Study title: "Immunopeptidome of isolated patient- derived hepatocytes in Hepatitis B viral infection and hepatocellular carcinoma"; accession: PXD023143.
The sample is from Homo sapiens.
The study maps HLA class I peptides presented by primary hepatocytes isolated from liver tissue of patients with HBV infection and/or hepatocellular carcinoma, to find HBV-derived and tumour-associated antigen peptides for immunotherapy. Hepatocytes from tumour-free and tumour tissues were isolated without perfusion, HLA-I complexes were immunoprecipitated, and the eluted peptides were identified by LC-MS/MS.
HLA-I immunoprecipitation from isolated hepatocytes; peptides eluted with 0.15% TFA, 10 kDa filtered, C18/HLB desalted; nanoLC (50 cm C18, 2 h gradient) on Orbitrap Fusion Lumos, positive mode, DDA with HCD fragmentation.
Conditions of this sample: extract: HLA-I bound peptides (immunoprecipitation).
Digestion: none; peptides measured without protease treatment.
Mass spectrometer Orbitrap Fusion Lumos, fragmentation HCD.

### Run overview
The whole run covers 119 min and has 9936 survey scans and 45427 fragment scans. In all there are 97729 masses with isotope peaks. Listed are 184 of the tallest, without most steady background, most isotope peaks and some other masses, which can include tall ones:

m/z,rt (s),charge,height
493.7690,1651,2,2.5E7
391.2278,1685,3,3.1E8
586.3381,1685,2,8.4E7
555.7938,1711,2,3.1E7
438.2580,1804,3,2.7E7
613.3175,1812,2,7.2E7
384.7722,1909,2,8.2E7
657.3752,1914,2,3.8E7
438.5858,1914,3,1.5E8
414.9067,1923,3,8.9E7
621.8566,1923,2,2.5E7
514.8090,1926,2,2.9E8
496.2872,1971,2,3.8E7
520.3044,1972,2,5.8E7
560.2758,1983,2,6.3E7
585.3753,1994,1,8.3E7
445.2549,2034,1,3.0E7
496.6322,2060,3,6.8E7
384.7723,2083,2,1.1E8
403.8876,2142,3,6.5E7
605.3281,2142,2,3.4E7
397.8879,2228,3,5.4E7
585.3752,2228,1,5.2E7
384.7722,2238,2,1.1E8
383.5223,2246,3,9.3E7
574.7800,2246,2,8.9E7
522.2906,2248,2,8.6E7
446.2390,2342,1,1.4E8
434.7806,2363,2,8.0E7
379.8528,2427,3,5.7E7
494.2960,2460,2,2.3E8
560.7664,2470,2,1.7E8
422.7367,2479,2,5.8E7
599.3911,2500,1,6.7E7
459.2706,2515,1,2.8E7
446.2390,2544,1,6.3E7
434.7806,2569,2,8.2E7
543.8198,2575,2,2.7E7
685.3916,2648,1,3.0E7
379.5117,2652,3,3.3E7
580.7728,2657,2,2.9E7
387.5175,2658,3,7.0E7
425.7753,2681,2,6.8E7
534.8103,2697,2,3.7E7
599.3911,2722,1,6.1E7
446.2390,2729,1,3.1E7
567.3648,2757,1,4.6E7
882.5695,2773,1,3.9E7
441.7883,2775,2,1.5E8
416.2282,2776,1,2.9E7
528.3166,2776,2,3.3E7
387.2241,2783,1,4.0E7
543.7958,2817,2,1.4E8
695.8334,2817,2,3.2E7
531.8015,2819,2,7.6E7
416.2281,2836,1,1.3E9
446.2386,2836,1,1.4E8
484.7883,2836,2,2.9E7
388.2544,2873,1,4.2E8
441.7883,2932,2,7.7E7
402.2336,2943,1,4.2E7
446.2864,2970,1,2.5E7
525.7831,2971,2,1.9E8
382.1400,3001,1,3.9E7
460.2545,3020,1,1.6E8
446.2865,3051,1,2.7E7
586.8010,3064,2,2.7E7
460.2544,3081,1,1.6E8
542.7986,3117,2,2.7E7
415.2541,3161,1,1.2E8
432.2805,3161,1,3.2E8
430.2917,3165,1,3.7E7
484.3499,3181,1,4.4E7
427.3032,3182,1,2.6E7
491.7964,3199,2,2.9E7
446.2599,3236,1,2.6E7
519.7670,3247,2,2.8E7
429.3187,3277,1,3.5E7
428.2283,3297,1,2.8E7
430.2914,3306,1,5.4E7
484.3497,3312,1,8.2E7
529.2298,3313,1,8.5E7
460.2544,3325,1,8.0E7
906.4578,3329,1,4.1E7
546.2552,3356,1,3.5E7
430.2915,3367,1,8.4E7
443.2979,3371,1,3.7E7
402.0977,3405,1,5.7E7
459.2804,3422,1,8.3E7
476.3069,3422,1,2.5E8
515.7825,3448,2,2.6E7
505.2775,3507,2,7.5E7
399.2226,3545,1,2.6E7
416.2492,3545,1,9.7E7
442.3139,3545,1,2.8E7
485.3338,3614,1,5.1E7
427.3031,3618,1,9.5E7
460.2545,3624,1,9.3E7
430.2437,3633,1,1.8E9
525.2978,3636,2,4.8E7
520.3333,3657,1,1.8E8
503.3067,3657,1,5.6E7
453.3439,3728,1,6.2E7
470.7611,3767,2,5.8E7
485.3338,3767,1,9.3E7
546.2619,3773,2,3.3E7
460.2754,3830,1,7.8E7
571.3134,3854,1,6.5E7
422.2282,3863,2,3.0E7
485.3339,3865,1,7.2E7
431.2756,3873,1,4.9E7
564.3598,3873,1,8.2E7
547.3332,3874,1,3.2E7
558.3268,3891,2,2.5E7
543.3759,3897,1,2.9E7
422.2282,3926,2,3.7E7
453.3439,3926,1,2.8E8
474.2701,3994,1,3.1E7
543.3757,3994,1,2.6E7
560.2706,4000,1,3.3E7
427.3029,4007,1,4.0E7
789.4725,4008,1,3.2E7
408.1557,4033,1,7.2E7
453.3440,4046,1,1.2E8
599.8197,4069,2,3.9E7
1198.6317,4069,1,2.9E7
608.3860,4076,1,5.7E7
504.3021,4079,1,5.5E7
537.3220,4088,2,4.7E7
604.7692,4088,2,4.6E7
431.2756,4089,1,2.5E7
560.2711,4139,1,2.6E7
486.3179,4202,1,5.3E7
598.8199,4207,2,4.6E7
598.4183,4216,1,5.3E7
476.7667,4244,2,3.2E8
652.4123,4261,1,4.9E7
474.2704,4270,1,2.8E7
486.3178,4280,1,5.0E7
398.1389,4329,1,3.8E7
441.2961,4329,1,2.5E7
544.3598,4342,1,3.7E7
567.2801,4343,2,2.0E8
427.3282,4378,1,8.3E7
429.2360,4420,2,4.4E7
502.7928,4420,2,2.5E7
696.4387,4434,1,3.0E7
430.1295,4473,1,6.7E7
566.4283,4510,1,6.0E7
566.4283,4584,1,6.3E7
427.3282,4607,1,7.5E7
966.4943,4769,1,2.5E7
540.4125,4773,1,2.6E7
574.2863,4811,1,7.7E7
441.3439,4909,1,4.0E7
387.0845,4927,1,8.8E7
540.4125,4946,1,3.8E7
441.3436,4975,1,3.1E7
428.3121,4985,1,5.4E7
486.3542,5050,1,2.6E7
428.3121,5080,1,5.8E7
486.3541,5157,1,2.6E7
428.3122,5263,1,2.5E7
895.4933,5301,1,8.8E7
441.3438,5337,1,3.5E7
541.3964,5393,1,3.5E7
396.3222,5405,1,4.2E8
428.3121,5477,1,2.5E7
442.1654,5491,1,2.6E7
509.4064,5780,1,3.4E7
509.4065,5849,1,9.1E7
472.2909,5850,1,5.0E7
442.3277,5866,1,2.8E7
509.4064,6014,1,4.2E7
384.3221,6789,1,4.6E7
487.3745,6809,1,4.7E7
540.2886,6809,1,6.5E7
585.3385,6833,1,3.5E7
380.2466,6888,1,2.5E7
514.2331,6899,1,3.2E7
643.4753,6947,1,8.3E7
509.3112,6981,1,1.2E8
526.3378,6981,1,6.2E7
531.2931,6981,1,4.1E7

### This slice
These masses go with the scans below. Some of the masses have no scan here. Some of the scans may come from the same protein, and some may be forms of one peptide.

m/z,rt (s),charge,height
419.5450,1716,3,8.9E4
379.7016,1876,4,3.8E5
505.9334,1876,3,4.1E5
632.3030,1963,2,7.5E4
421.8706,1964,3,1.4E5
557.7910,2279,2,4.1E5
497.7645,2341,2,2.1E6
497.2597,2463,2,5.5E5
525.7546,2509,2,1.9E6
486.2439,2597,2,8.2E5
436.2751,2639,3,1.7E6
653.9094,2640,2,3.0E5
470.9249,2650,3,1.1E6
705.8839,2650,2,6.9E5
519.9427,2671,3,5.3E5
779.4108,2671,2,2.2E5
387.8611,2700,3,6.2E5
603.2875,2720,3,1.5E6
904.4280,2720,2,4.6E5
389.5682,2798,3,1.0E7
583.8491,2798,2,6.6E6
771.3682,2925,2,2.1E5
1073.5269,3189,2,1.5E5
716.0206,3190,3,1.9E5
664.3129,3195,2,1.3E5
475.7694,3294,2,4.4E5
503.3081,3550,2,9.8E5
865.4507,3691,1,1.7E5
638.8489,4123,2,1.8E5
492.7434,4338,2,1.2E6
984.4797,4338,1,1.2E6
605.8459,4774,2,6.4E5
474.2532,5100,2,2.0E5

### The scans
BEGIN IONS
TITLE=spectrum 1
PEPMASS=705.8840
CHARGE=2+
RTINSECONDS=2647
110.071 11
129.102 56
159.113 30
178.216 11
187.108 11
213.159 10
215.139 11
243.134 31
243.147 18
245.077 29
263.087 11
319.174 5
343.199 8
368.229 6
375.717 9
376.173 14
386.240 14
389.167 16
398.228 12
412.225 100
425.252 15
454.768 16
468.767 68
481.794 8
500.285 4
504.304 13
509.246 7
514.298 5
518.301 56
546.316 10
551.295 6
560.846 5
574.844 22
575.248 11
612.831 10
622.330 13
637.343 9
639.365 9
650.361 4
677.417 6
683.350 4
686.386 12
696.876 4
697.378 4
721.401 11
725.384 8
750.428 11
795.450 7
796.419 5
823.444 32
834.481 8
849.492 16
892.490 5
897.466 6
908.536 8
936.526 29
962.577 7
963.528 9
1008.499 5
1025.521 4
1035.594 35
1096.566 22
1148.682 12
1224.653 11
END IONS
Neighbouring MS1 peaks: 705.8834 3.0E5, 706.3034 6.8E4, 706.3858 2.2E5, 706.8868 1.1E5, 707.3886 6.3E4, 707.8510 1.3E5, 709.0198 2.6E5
Possible sequences:
1) SVKAQTAHIVLED (99%)
Matched peaks: 110.07 -> H immonium, 159.11 -> a2, 187.11 -> b2, 213.16 -> internal-IV, 215.14 -> internal-LE-CO, 243.13 -> internal-LE, 245.08 -> y2-H2O, 263.09 -> y2, 368.23 -> b4-H2O, 376.17 -> y3, 386.24 -> b4, 412.23 -> b8^2, 468.77 -> b9^2, 514.30 -> b5, 518.30 -> b10^2, 574.84 -> b11^2, 612.83 -> y11^2, 639.37 -> b12^2, 686.39 -> b7, 696.88 -> parent-H2O^2, 697.38 -> parent-H2O^2+i, 725.38 -> y6, 795.45 -> a8, 796.42 -> y7, 823.44 -> b8, 897.47 -> y8, 908.54 -> a9, 936.53 -> b9, 1008.50 -> y9-NH3, 1025.52 -> y9, 1035.59 -> b10, 1096.57 -> y10, 1148.68 -> b11, 1224.65 -> y11

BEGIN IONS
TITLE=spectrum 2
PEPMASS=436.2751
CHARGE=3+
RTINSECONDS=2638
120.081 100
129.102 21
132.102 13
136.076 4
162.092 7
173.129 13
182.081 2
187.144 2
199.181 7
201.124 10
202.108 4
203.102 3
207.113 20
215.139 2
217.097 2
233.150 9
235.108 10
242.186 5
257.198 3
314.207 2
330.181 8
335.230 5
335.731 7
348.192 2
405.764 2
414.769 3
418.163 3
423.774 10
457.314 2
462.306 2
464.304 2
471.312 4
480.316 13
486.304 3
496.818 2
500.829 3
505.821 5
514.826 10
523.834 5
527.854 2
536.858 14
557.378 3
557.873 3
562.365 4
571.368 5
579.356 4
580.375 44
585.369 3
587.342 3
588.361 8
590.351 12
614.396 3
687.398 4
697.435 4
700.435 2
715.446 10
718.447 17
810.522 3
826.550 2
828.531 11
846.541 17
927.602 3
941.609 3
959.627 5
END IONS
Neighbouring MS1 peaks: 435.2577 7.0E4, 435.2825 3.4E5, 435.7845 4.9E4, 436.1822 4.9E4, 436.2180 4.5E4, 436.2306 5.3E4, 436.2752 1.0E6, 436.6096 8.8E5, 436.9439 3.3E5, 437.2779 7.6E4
Possible sequences:
1) FSLIKKGKATTI (99%)
Matched peaks: 120.08 -> F immonium, 132.10 -> y1, 173.13 -> internal-SL-CO, 201.12 -> internal-SL, 203.10 -> internal-TT, 207.11 -> a2, 215.14 -> y2-H2O, 217.10 -> b2-H2O, 233.15 -> y2, 235.11 -> b2, 242.19 -> internal-IK, 257.20 -> internal-KK, 314.21 -> internal-SLI, 330.18 -> b3-H2O, 348.19 -> b3, 414.77 -> y8-H2O^2, 423.77 -> y8^2, 471.31 -> y9-H2O^2, 480.32 -> y9^2, 527.85 -> y10-H2O^2, 536.86 -> y10^2, 579.36 -> b11-H2O^2, 580.38 -> y11^2, 588.36 -> b11^2, 590.35 -> y6, 700.44 -> b6-NH3, 718.45 -> y7, 828.53 -> y8-H2O, 846.54 -> y8, 941.61 -> y9-H2O, 959.63 -> y9

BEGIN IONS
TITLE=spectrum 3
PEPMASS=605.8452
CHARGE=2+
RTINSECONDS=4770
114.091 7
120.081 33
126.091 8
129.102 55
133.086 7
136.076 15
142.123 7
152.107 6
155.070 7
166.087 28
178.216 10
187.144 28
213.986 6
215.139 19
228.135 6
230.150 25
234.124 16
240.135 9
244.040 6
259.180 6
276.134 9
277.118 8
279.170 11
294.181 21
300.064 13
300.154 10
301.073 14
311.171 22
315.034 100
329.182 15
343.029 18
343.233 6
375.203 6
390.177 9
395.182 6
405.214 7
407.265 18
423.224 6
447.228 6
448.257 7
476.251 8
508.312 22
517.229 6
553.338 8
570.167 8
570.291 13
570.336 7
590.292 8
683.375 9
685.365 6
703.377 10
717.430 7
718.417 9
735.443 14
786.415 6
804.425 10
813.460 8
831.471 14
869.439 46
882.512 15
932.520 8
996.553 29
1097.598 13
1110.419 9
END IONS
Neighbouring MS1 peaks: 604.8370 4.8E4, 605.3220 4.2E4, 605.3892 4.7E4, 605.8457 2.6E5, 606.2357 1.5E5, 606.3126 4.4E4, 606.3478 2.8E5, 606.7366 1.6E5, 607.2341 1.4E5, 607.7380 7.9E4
Possible sequences:
1) LTNFQVTKLF (99%)
Matched peaks: 120.08 -> F immonium, 166.09 -> y1, 187.14 -> a2, 215.14 -> b2, 279.17 -> y2, 311.17 -> b3-H2O, 329.18 -> b3, 343.23 -> internal-TKL, 375.20 -> internal-FQV, 390.18 -> internal-NFQ, 407.27 -> y3, 448.26 -> a4, 476.25 -> b4, 508.31 -> y4, 685.37 -> b6-H2O, 703.38 -> b6, 717.43 -> y6-H2O, 718.42 -> y6-NH3, 735.44 -> y6, 786.42 -> b7-H2O, 804.43 -> b7, 882.51 -> y7, 932.52 -> b8, 996.55 -> y8, 1097.60 -> y9

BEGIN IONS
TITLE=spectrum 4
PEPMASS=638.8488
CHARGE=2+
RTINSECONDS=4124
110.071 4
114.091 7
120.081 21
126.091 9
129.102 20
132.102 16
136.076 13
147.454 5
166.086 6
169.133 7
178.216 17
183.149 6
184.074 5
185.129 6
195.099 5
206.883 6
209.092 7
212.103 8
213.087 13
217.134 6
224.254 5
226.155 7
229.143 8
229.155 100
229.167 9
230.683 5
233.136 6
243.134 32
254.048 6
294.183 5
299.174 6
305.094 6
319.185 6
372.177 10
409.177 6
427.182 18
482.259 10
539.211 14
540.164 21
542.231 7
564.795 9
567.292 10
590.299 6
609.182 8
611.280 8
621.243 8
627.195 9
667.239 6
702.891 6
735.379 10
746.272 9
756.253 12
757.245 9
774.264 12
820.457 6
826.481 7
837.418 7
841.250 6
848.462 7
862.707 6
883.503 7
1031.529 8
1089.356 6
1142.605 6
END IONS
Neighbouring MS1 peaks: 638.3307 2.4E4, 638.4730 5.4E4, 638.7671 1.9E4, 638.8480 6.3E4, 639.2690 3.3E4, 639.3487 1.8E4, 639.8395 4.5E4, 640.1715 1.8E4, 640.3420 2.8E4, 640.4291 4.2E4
Possible sequences:
1) IAGGPGNPALAEPL (99%)
Matched peaks: 114.09 -> y1-H2O, 132.10 -> y1, 185.13 -> b2, 212.10 -> internal-GGP, 229.16 -> y2, 299.17 -> b4, 482.26 -> internal-PALAE, 567.29 -> b7, 735.38 -> b9, 848.46 -> b10

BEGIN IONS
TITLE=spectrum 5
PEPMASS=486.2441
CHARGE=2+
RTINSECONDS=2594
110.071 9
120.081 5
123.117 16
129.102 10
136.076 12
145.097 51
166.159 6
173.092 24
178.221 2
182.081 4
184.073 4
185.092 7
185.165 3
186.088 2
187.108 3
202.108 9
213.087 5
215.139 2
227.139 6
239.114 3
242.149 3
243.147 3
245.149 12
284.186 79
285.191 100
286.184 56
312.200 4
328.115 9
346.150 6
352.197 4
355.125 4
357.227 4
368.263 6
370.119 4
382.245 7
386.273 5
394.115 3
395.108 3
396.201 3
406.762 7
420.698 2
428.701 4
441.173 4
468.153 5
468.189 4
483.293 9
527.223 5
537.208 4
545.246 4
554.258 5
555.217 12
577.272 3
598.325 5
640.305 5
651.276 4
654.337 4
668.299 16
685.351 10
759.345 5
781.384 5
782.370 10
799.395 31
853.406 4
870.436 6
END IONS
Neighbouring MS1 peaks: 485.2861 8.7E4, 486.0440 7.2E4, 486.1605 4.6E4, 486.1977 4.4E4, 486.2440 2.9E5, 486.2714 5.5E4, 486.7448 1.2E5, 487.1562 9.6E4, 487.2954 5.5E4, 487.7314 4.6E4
Possible sequences:
1) TANSDTHLL (99%)
Matched peaks: 110.07 -> H immonium, 145.10 -> a2, 173.09 -> b2, 242.15 -> y4^2, 352.20 -> internal-THL, 382.25 -> y3, 420.70 -> b8^2, 441.17 -> internal-SDTH, 483.29 -> y4, 598.33 -> y5, 685.35 -> y6, 781.38 -> y7-H2O, 782.37 -> y7-NH3, 799.40 -> y7, 853.41 -> y8-NH3, 870.44 -> y8

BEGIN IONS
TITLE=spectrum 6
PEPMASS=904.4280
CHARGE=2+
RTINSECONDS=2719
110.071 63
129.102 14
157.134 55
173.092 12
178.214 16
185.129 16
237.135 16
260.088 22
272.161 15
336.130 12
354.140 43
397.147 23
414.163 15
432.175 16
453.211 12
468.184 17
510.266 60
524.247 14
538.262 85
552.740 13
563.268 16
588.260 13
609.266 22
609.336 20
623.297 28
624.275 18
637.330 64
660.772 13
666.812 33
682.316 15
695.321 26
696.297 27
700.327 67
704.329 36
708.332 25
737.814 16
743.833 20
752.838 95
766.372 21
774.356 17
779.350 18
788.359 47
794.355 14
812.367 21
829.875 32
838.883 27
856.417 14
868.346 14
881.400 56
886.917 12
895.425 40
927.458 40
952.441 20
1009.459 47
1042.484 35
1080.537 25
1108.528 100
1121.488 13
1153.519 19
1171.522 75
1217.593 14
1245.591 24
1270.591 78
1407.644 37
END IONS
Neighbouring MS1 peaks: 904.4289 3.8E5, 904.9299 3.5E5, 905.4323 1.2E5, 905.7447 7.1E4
Possible sequences:
1) AISEHVEDAGVHSGDATL (99%)
Matched peaks: 110.07 -> H immonium, 157.13 -> a2, 173.09 -> internal-AT, 185.13 -> b2, 237.14 -> internal-HV, 260.09 -> internal-SGD, 272.16 -> b3, 336.13 -> internal-SEH-H2O, 354.14 -> internal-SEH, 397.15 -> internal-HSGD, 453.21 -> internal-SEHV, 510.27 -> a5, 538.26 -> b5, 563.27 -> y6, 609.34 -> a6, 623.30 -> b12^2, 637.33 -> b6, 666.81 -> b13^2, 682.32 -> y7-H2O, 695.32 -> b14^2, 700.33 -> y7, 704.33 -> y14^2, 743.83 -> b15-H2O^2, 752.84 -> b15^2, 766.37 -> b7, 779.35 -> b16-H2O^2, 788.36 -> b16^2, 812.37 -> y16^2, 829.88 -> b17-H2O^2, 838.88 -> b17^2, 856.42 -> y9, 881.40 -> b8, 895.43 -> parent-H2O^2, 927.46 -> y10, 952.44 -> b9, 1009.46 -> b10, 1042.48 -> y11, 1080.54 -> a11, 1108.53 -> b11, 1153.52 -> y12-H2O, 1171.52 -> y12, 1217.59 -> a12, 1245.59 -> b12, 1270.59 -> y13, 1407.64 -> y14

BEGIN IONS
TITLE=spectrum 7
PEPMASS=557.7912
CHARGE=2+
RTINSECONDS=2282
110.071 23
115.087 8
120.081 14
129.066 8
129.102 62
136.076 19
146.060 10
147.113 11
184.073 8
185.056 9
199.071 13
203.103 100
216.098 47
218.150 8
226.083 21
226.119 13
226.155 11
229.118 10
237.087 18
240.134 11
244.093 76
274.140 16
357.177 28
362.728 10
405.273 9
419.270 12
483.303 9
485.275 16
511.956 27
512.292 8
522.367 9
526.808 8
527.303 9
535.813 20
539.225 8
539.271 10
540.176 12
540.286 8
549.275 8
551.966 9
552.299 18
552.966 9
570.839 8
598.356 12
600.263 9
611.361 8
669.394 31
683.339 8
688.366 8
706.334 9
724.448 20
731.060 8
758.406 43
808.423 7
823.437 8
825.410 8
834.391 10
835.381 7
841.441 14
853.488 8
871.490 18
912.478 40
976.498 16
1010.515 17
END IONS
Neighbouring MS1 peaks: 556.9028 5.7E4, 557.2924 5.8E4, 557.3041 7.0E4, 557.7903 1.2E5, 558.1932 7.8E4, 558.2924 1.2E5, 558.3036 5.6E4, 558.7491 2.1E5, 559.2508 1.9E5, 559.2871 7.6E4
Possible sequences:
1) NEINEKIAPS (95%)
Matched peaks: 203.10 -> y2, 216.10 -> a2, 226.08 -> b2-H2O, 244.09 -> b2, 274.14 -> y3, 357.18 -> b3, 485.28 -> internal-INEK, 549.28 -> parent-NH3^2, 600.26 -> b5, 758.41 -> y7, 823.44 -> b7-H2O, 841.44 -> b7, 871.49 -> y8, 912.48 -> b8

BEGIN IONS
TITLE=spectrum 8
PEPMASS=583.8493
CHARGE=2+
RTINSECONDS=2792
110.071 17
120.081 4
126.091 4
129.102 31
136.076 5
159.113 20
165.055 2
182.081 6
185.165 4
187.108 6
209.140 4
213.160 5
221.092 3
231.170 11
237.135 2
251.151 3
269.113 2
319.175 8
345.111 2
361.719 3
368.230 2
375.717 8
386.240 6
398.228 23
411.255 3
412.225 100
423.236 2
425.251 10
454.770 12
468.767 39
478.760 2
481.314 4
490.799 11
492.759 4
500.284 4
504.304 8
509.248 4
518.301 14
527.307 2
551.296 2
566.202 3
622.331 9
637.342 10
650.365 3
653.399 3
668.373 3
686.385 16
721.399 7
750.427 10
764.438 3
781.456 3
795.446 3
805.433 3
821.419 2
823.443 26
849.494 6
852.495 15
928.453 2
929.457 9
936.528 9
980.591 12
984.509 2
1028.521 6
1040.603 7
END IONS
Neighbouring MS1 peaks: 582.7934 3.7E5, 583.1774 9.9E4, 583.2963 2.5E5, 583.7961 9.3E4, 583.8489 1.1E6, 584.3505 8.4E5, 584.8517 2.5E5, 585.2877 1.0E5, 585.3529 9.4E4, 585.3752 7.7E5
Against scan 1, this peptide measures about 244.07 Da lighter. Recurring here: scan 1's b2, b4, b7, b8, b8^2, b9, b9^2 and b10^2. Shifted by that mass: that scan's y6 to 481.31 (y4 here), y8 to 653.40 (y6 here), y9 to 781.46 (y7 here), y10 to 852.50 (y8 here), y11 to 980.59 (y9 here).
Possible sequences:
1) SVKAQTAHIVL (99%)
Matched peaks: 110.07 -> H immonium, 159.11 -> a2, 187.11 -> b2, 213.16 -> y2-H2O, 231.17 -> y2, 251.15 -> internal-HI, 368.23 -> b4-H2O, 386.24 -> b4, 412.23 -> b8^2, 423.24 -> internal-TAHI, 468.77 -> b9^2, 481.31 -> y4, 490.80 -> y9^2, 518.30 -> b10^2, 653.40 -> y6, 668.37 -> b7-H2O, 686.39 -> b7, 764.44 -> y7-NH3, 781.46 -> y7, 795.45 -> a8, 805.43 -> b8-H2O, 823.44 -> b8, 852.50 -> y8, 936.53 -> b9, 980.59 -> y9

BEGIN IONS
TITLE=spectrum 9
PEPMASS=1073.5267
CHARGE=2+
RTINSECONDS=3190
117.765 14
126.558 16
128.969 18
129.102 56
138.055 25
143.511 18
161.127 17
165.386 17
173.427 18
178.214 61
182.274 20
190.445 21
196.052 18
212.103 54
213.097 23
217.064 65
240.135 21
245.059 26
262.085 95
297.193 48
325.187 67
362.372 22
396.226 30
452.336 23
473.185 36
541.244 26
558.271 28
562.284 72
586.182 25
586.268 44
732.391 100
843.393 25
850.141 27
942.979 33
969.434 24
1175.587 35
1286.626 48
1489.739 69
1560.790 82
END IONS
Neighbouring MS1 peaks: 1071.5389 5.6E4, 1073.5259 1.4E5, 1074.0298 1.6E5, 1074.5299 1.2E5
Possible sequences:
1) M[Oxidation]NPNIASVQTNEVGLKQADT (90%)
Matched peaks: 212.10 -> internal-NP, 245.06 -> b2-NH3, 262.09 -> b2, 325.19 -> internal-PNI, 396.23 -> internal-PNIA, 473.19 -> b4, 558.27 -> a5, 562.28 -> y5, 586.27 -> b5, 732.39 -> y7, 843.39 -> b8, 942.98 -> y18^2, 1175.59 -> y11, 1286.63 -> y12-NH3, 1489.74 -> y14, 1560.79 -> y15

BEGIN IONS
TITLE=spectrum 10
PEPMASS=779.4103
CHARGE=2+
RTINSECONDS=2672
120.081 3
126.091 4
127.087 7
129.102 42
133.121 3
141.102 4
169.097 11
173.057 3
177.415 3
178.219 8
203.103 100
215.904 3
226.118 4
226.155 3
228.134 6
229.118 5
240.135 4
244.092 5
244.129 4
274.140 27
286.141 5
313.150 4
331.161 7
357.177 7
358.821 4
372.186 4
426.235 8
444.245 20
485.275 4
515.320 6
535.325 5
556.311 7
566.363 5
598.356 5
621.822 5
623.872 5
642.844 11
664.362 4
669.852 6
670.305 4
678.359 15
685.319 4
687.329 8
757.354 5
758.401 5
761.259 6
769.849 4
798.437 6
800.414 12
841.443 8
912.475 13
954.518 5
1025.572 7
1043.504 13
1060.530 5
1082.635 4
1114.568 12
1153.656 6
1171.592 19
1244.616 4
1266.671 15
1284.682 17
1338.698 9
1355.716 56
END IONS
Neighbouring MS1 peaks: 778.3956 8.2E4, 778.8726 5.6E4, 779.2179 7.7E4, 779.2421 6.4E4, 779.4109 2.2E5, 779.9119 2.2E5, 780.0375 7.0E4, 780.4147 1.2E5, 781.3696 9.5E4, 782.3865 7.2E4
Relative to scan 7, this peptide measures about 443.24 Da heavier. The peaks in common include that scan's y2, y3 and y7. Shifted by that mass: scan 7's b2 to 687.33 (b6 here), b3 to 800.41 (b7 here), b5 to 1043.50 (b9 here), b7 to 1284.68 (b11 here), b8 to 1355.72 (b12 here).
Possible sequences:
1) SDKLNEINEKIAPS (99%)
Matched peaks: 141.10 -> internal-AP-CO, 169.10 -> internal-AP, 203.10 -> y2, 228.13 -> internal-LN, 244.09 -> internal-NE, 244.13 -> internal-DK, 274.14 -> y3, 313.15 -> b3-H2O, 331.16 -> b3, 357.18 -> internal-LNE, 372.19 -> internal-NEK, 426.24 -> b4-H2O, 444.25 -> b4, 485.28 -> internal-KLNE, 515.32 -> y5, 642.84 -> b11^2, 669.85 -> b12-NH3^2, 670.31 -> b6-NH3, 678.36 -> b12^2, 687.33 -> b6, 758.40 -> y7, 800.41 -> b7, 1043.50 -> b9, 1114.57 -> y10, 1171.59 -> b10, 1266.67 -> b11-H2O, 1284.68 -> b11, 1338.70 -> b12-NH3, 1355.72 -> b12

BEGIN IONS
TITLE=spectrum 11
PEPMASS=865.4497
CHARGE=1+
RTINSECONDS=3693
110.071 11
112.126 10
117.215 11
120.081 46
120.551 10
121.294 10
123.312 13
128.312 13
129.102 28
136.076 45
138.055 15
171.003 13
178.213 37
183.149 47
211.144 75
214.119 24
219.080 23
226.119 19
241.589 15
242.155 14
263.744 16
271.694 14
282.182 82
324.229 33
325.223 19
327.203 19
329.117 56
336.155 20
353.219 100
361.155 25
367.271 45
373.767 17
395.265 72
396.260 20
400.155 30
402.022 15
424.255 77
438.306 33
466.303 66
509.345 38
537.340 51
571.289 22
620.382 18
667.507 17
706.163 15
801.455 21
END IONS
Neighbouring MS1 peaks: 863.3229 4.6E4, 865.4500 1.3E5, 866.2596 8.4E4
Possible sequences:
1) LPIAAAM[Oxidation]Y (99%)
Matched peaks: 136.08 -> Y immonium, 183.15 -> a2, 211.14 -> b2, 214.12 -> internal-AAA, 282.18 -> internal-PIA, 324.23 -> b3, 327.20 -> internal-IAAA, 329.12 -> y2, 336.16 -> y3-CH4SO, 353.22 -> internal-PIAA, 361.16 -> internal-AAAM[Oxidation], 367.27 -> a4, 395.27 -> b4, 400.16 -> y3, 424.26 -> internal-PIAAA, 438.31 -> a5, 466.30 -> b5, 509.35 -> a6, 537.34 -> b6, 571.29 -> internal-PIAAAM[Oxidation], 620.38 -> b7-CH4SO, 801.46 -> parent-CH4SO

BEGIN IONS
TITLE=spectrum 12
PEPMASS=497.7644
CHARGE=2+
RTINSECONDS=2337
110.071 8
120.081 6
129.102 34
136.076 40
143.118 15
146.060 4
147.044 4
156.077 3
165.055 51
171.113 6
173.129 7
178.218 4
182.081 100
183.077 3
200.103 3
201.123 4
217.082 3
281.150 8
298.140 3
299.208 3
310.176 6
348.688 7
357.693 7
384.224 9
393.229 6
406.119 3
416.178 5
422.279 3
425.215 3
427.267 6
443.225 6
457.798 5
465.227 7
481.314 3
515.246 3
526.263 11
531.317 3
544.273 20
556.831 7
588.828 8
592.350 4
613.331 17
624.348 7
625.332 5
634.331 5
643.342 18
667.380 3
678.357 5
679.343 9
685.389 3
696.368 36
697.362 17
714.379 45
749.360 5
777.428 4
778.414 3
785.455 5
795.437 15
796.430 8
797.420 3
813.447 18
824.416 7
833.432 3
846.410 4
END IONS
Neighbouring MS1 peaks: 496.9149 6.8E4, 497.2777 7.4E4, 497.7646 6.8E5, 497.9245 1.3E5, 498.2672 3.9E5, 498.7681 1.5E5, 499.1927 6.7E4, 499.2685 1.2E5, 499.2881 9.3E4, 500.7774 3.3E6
Possible sequences:
1) GLKQADTVY (98%)
Matched peaks: 136.08 -> Y immonium, 143.12 -> a2, 171.11 -> b2, 173.13 -> internal-TV-CO, 182.08 -> y1, 200.10 -> internal-QA, 201.12 -> internal-TV, 217.08 -> internal-DT, 281.15 -> y2, 299.21 -> b3, 348.69 -> b7-H2O^2, 357.69 -> b7^2, 416.18 -> internal-QADT, 427.27 -> b4, 443.23 -> internal-KQAD, 613.33 -> b6, 696.37 -> b7-H2O, 714.38 -> b7, 785.46 -> a8, 795.44 -> b8-H2O, 813.45 -> b8, 824.42 -> y7

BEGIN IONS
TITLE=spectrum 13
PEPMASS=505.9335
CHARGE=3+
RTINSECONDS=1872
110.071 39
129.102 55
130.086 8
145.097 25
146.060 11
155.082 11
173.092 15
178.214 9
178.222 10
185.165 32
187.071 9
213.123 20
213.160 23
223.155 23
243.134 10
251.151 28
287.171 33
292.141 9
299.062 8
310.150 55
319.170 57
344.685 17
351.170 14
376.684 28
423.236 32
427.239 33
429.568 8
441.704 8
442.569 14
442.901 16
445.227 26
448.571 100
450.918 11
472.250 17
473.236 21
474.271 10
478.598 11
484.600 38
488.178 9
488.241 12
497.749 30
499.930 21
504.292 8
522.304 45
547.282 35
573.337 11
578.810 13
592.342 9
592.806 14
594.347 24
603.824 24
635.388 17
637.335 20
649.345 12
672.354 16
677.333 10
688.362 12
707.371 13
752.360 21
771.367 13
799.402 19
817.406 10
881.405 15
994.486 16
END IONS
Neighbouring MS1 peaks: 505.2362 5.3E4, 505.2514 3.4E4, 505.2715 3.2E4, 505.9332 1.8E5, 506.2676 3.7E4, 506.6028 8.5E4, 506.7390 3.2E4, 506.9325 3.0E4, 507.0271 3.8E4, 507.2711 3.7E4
Possible sequences:
1) TAHIVLEDGTKM[Oxidation]KG (99%)
Matched peaks: 110.07 -> H immonium, 145.10 -> a2, 155.08 -> b2-H2O, 173.09 -> b2, 185.17 -> internal-IV-CO, 213.16 -> internal-IV, 223.16 -> internal-HI-CO, 243.13 -> internal-LE, 251.15 -> internal-HI, 287.17 -> y3-CH4SO, 292.14 -> b3-H2O, 310.15 -> b3, 319.17 -> y6^2, 344.69 -> y7-CH4SO^2, 351.17 -> y3, 376.68 -> y7^2, 423.24 -> b4, 448.57 -> y12^3, 472.25 -> y13^3, 484.60 -> parent-CH4SO^3, 497.75 -> y9^2, 499.93 -> parent-H2O^3, 504.29 -> b5-H2O, 522.30 -> b5, 547.28 -> y10^2, 573.34 -> y6-CH4SO, 603.82 -> y11^2, 635.39 -> b6, 637.34 -> y6, 672.35 -> y12^2, 688.36 -> y7-CH4SO, 752.36 -> y7, 817.41 -> y8-CH4SO, 881.41 -> y8, 994.49 -> y9

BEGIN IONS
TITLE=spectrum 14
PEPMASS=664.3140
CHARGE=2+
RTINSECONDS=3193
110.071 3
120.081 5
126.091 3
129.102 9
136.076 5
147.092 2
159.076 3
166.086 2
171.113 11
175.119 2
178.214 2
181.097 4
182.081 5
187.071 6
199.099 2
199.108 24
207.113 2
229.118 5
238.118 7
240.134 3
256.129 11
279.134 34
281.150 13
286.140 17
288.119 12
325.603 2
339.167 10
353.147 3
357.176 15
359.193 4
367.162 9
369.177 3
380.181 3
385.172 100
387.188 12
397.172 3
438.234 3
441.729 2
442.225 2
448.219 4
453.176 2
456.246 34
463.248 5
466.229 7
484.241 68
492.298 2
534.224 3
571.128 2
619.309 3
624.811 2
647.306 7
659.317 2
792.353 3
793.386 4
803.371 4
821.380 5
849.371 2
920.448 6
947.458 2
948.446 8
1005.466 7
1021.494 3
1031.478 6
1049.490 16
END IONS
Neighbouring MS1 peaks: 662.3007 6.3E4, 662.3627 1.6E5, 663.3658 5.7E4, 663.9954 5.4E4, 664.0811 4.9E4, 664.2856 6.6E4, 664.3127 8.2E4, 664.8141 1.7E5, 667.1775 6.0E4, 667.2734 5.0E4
Possible sequences:
1) LDYREDGVTPY (98%)
Matched peaks: 136.08 -> Y immonium, 182.08 -> y1, 229.12 -> b2, 279.13 -> y2, 339.17 -> b5^2, 380.18 -> y3, 659.32 -> b5-H2O, 792.35 -> b6, 821.38 -> a7, 849.37 -> b7, 920.45 -> a8, 948.45 -> b8, 1021.49 -> a9, 1031.48 -> b9-H2O, 1049.49 -> b9

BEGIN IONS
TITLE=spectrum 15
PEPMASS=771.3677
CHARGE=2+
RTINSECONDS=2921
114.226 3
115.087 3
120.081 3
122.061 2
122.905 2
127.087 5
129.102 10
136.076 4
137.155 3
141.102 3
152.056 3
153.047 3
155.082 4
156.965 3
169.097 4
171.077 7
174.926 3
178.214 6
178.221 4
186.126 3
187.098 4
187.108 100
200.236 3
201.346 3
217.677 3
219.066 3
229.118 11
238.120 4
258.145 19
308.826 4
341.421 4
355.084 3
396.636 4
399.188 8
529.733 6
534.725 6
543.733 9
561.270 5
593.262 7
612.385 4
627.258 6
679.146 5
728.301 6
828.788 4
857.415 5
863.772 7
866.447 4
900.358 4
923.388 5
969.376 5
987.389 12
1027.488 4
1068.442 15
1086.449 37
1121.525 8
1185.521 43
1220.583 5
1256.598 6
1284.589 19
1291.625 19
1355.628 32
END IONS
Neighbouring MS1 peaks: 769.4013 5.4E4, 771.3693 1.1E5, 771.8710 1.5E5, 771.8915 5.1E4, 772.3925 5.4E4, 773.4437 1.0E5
Possible sequences:
1) DAM[Oxidation]GVHTGDSVVVAPA (99%)
Matched peaks: 169.10 -> y2-H2O, 187.11 -> y2, 258.15 -> y3, 534.73 -> b11-H2O^2, 543.73 -> b11^2, 593.26 -> b12^2, 627.26 -> b6, 728.30 -> b7, 900.36 -> b9, 923.39 -> b10-CH4SO, 969.38 -> b10-H2O, 987.39 -> b10, 1068.44 -> b11-H2O, 1086.45 -> b11, 1121.53 -> b12-CH4SO, 1185.52 -> b12, 1220.58 -> b13-CH4SO, 1256.60 -> a13, 1284.59 -> b13, 1291.63 -> b14-CH4SO, 1355.63 -> b14

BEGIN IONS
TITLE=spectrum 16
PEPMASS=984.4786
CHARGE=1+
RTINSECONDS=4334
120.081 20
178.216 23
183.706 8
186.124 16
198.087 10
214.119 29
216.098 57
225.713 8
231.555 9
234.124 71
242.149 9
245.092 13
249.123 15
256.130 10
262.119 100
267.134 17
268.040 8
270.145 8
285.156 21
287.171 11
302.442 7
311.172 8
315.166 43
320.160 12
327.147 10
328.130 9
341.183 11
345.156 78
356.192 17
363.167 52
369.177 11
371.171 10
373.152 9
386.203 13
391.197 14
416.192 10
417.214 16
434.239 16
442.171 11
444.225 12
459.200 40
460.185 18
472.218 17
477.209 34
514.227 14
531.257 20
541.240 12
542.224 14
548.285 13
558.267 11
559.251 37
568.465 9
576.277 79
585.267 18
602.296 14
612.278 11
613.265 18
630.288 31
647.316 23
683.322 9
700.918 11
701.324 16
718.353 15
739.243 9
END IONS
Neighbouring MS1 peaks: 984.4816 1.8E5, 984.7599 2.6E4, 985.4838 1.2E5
Possible sequences:
1) NFTNVAATF (99%)
Matched peaks: 120.08 -> F immonium, 186.12 -> internal-NV-CO, 198.09 -> internal-TN-H2O, 214.12 -> internal-NV, 216.10 -> internal-TN, 234.12 -> a2, 242.15 -> internal-VAA, 249.12 -> y2-H2O, 262.12 -> b2, 267.13 -> y2, 285.16 -> internal-NVA, 315.17 -> internal-TNV, 320.16 -> y3-H2O, 356.19 -> internal-NVAA, 363.17 -> b3, 386.20 -> internal-TNVA, 391.20 -> y4-H2O, 459.20 -> b4-H2O, 460.19 -> b4-NH3, 477.21 -> b4, 548.29 -> a5, 558.27 -> b5-H2O, 559.25 -> b5-NH3, 576.28 -> b5, 630.29 -> b6-NH3, 647.32 -> b6, 701.32 -> b7-NH3, 718.35 -> b7

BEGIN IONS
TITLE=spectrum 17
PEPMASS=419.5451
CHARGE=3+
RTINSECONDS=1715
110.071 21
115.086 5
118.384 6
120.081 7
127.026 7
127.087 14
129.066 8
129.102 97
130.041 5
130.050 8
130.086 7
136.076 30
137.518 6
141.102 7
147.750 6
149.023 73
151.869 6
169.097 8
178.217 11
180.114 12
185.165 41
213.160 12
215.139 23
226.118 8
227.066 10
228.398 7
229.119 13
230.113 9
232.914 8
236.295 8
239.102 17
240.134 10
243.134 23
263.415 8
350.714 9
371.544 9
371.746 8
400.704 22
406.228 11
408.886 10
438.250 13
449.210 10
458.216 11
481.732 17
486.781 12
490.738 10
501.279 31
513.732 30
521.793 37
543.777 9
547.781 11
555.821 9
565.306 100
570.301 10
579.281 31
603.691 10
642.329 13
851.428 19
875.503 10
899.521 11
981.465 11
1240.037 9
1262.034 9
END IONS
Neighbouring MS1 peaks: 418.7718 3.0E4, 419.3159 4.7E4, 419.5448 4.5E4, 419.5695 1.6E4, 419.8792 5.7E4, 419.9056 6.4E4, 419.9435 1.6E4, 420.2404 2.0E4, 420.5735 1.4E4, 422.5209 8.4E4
Possible sequences:
1) VLEDGTKM[Oxidation]KGY (99%)
Matched peaks: 136.08 -> Y immonium, 185.17 -> a2, 213.16 -> b2, 239.10 -> y2, 400.70 -> y7^2, 449.21 -> y8-H2O^2, 458.22 -> y8^2, 513.73 -> y9-H2O^2, 579.28 -> y10^2, 642.33 -> y5, 851.43 -> y8-CH4SO

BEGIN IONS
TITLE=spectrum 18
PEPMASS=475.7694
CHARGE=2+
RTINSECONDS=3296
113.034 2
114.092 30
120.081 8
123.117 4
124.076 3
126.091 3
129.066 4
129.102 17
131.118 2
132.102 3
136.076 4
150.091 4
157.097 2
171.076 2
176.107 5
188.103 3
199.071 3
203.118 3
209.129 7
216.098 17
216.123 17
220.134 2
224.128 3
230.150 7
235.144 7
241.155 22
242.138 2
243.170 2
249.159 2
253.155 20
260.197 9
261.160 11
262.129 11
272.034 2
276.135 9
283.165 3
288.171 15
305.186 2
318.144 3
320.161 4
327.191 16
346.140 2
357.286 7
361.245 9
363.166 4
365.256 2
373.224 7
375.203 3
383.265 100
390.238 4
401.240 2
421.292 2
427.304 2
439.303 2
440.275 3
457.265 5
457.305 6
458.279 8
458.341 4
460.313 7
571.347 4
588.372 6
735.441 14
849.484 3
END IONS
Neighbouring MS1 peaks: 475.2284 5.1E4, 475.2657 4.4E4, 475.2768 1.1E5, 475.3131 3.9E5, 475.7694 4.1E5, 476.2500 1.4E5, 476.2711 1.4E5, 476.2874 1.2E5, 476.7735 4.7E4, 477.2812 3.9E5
Possible sequences:
1) TNFQVTKL (99%)
Matched peaks: 114.09 -> y1-H2O, 120.08 -> F immonium, 132.10 -> y1, 188.10 -> a2, 199.07 -> b2-NH3, 216.10 -> b2, 243.17 -> y2-NH3, 260.20 -> y2, 346.14 -> b3-NH3, 361.25 -> y3, 363.17 -> b3, 460.31 -> y4, 571.35 -> y5-NH3, 588.37 -> y5, 735.44 -> y6, 849.48 -> y7

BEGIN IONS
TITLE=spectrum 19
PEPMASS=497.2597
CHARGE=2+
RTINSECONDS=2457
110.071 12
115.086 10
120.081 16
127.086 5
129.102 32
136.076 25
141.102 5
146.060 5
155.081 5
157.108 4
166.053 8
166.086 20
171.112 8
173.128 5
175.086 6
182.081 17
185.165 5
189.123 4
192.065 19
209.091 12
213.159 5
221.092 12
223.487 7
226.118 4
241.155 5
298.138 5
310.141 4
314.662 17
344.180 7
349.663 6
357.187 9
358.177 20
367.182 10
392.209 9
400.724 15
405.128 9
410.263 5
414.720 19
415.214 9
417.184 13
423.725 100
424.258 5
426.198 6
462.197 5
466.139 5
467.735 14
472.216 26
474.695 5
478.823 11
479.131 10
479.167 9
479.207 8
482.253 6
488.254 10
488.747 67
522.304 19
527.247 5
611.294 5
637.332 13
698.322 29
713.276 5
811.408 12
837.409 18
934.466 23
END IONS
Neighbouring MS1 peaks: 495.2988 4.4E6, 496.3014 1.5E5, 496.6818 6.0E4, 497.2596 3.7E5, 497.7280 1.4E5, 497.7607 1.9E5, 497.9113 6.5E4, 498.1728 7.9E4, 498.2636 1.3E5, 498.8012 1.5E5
Possible sequences:
1) RAEDRSIF (99%)
Matched peaks: 120.08 -> F immonium, 166.09 -> y1, 314.66 -> b5^2, 349.66 -> b6-NH3^2, 357.19 -> b3, 358.18 -> b6^2, 414.72 -> b7^2, 472.22 -> b4, 488.25 -> parent-H2O^2, 488.75 -> parent-NH3^2, 522.30 -> y4, 611.29 -> b5-NH3, 637.33 -> y5, 698.32 -> b6-NH3, 811.41 -> b7-NH3, 837.41 -> y7

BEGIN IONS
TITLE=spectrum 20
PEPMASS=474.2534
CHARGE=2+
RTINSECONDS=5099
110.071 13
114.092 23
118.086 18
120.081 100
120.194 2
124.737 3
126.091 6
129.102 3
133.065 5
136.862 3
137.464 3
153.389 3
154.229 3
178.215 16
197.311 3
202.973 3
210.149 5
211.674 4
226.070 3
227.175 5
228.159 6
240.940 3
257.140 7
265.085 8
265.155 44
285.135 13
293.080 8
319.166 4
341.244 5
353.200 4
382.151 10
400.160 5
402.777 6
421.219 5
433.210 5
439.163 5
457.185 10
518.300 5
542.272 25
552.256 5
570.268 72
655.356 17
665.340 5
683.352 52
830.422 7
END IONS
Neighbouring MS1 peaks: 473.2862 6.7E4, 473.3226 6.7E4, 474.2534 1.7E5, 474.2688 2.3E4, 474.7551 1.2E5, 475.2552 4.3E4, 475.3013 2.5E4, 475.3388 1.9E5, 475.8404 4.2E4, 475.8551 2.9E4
Possible sequences:
1) HFDGLIFV (99%)
Matched peaks: 110.07 -> H immonium, 118.09 -> y1, 120.08 -> F immonium, 227.18 -> internal-LI, 257.14 -> a2, 265.16 -> y2, 285.14 -> b2, 382.15 -> b3-H2O, 400.16 -> b3, 433.21 -> internal-FDGL, 457.19 -> b4, 542.27 -> a5, 552.26 -> b5-H2O, 570.27 -> b5, 655.36 -> a6, 665.34 -> b6-H2O, 683.35 -> b6, 830.42 -> b7

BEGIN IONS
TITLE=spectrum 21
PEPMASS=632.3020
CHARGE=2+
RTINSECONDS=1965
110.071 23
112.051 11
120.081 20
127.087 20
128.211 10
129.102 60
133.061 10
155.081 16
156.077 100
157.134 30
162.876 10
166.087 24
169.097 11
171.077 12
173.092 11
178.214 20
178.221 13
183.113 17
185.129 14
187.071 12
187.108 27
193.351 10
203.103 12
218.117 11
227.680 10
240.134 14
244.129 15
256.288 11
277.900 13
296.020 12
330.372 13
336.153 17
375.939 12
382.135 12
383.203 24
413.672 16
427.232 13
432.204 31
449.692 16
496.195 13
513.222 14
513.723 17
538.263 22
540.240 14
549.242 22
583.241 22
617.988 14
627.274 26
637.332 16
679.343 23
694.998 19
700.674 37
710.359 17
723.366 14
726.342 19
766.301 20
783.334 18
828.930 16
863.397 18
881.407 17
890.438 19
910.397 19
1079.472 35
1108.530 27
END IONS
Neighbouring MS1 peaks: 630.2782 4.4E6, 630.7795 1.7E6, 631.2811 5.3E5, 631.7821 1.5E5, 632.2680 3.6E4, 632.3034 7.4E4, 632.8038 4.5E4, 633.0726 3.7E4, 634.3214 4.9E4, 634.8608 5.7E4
Against scan 6, this peptide measures about 544.25 Da lighter. Shared peaks include that scan's b2, b5, b6, b8 and b11. Moved by the same mass: scan 6's y7 to 156.08 (y1 here), y10 to 383.20 (y4 here), y12 to 627.27 (y6 here), y13 to 726.34 (y7 here), y14 to 863.40 (y8 here).
Possible sequences:
1) AISEHVEDAGVH (99%)
Matched peaks: 110.07 -> H immonium, 156.08 -> y1, 157.13 -> a2, 185.13 -> b2, 383.20 -> y4, 432.20 -> y8^2, 538.26 -> b5, 540.24 -> y10^2, 627.27 -> y6, 637.33 -> b6, 726.34 -> y7, 863.40 -> y8, 881.41 -> b8, 1079.47 -> y10, 1108.53 -> b11

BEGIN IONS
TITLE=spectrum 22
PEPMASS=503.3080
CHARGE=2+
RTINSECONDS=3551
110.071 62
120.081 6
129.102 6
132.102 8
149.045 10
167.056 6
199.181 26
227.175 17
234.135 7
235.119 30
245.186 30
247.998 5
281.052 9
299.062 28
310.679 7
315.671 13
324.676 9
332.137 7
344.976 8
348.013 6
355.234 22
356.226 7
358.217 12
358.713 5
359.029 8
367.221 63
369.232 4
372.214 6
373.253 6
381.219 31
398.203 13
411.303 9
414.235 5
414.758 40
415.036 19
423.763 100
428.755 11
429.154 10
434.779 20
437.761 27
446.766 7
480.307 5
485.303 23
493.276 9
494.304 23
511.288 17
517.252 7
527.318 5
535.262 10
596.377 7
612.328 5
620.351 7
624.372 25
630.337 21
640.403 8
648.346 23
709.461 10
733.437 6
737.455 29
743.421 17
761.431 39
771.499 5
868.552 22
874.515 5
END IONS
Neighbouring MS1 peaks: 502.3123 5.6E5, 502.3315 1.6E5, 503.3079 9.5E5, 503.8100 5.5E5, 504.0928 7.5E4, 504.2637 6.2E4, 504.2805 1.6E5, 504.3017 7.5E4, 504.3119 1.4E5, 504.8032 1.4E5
Possible sequences:
1) HPDGKILII (99%)
Matched peaks: 110.07 -> H immonium, 132.10 -> y1, 227.18 -> y2-H2O, 235.12 -> b2, 245.19 -> y2, 315.67 -> b6-H2O^2, 324.68 -> b6^2, 332.14 -> b3-H2O, 372.21 -> b7-H2O^2, 381.22 -> b7^2, 398.20 -> internal-PDGK, 414.24 -> internal-DGKI, 428.76 -> b8-H2O^2, 434.78 -> y8^2, 437.76 -> b8^2, 494.30 -> parent-H2O^2, 511.29 -> internal-PDGKI, 517.25 -> b5-H2O, 535.26 -> b5, 620.35 -> a6, 624.37 -> internal-PDGKIL, 630.34 -> b6-H2O, 648.35 -> b6, 733.44 -> a7, 743.42 -> b7-H2O, 761.43 -> b7, 771.50 -> y7, 868.55 -> y8, 874.52 -> b8

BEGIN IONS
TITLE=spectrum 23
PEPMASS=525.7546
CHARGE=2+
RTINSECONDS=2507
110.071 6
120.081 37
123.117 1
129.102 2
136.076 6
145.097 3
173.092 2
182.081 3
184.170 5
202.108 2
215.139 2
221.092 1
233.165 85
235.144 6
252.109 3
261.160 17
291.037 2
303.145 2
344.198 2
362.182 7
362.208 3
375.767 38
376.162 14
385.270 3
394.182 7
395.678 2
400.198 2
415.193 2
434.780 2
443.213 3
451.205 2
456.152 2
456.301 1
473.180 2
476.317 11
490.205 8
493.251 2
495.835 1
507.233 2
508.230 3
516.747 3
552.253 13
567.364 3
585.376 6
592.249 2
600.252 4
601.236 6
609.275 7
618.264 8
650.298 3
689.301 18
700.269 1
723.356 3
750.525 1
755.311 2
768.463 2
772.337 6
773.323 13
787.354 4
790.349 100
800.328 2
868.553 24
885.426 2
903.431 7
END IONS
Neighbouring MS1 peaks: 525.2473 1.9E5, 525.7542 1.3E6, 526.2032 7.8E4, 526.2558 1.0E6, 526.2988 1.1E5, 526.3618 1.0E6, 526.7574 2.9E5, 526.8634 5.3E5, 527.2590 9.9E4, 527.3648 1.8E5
Possible sequences:
1) FITAQNHGY (99%)
Matched peaks: 110.07 -> H immonium, 120.08 -> F immonium, 136.08 -> Y immonium, 145.10 -> internal-TA-CO, 173.09 -> internal-TA, 182.08 -> y1, 215.14 -> internal-IT, 221.09 -> y2-H2O, 233.17 -> a2, 252.11 -> internal-NH, 261.16 -> b2, 344.20 -> b3-H2O, 362.21 -> b3, 376.16 -> y3, 395.68 -> y7^2, 415.19 -> internal-TAQN, 443.21 -> y8-H2O^2, 451.21 -> internal-AQNH, 473.18 -> y4-NH3, 490.21 -> y4, 516.75 -> parent-H2O^2, 601.24 -> y5-NH3, 618.26 -> y5, 689.30 -> y6, 772.34 -> y7-H2O, 773.32 -> y7-NH3, 790.35 -> y7, 885.43 -> y8-H2O, 903.43 -> y8

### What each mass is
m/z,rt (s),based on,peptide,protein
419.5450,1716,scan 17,VLEDGTKM[Oxidation]KGY,CPS1
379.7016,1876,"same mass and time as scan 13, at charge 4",TAHIVLEDGTKM[Oxidation]KG,CPS1
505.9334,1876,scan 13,TAHIVLEDGTKM[Oxidation]KG,CPS1
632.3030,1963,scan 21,AISEHVEDAGVH,CPS1
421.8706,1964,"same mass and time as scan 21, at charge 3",AISEHVEDAGVH,CPS1
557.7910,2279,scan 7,NEINEKIAPS,CPS1
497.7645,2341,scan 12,GLKQADTVY,CPS1
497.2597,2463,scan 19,RAEDRSIF,CPS1
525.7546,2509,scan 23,FITAQNHGY,CPS1
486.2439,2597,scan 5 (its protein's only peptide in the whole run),TANSDTHLL,CD4 (rests on one peptide)
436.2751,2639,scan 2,FSLIKKGKATTI,CPS1
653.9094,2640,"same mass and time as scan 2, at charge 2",FSLIKKGKATTI,CPS1
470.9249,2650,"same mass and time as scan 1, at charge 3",SVKAQTAHIVLED,CPS1
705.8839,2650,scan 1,SVKAQTAHIVLED,CPS1
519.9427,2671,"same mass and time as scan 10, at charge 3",SDKLNEINEKIAPS,CPS1
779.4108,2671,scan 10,SDKLNEINEKIAPS,CPS1
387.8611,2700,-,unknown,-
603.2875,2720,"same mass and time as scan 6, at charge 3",AISEHVEDAGVHSGDATL,CPS1
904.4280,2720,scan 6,AISEHVEDAGVHSGDATL,CPS1
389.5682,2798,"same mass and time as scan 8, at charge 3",SVKAQTAHIVL,CPS1
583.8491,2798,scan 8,SVKAQTAHIVL,CPS1
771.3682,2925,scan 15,DAM[Oxidation]GVHTGDSVVVAPA,CPS1
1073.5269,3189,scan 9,M[Oxidation]NPNIASVQTNEVGLKQADT,CPS1
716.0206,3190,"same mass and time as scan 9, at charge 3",M[Oxidation]NPNIASVQTNEVGLKQADT,CPS1
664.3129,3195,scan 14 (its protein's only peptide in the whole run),LDYREDGVTPY,TPT1 (rests on one peptide)
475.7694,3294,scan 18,TNFQVTKL,CPS1
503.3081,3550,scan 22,HPDGKILII,ACLY
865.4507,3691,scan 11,LPIAAAM[Oxidation]Y,FDPS
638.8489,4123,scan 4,IAGGPGNPALAEPL,CPS1
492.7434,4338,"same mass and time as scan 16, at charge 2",NFTNVAATF,ACLY
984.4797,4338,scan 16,NFTNVAATF,ACLY
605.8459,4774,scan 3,LTNFQVTKLF,CPS1
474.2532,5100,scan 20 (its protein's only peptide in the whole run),HFDGLIFV,FBXO11 (rests on one peptide)

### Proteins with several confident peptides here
- Scans 1, 2, 3, 4, 6, 7, 8, 9, 10, 12, 13, 15, 17, 18, 19, 21 and 23: 17 peptides of Carbamoyl-phosphate synthase [ammonia], mitochondrial (CPS1, P31327). These scans cover residues 40-59, 261-274, 331-339, 395-406, 462-483, 551-564, 654-669, 1085-1092, 1191-1208 and 1464-1473 of its 1500 residues.
- Scans 16 and 22: 2 peptides of ATP-citrate synthase (ACLY, P53396). These scans cover residues 332-340 and 346-354 of its 1101 residues.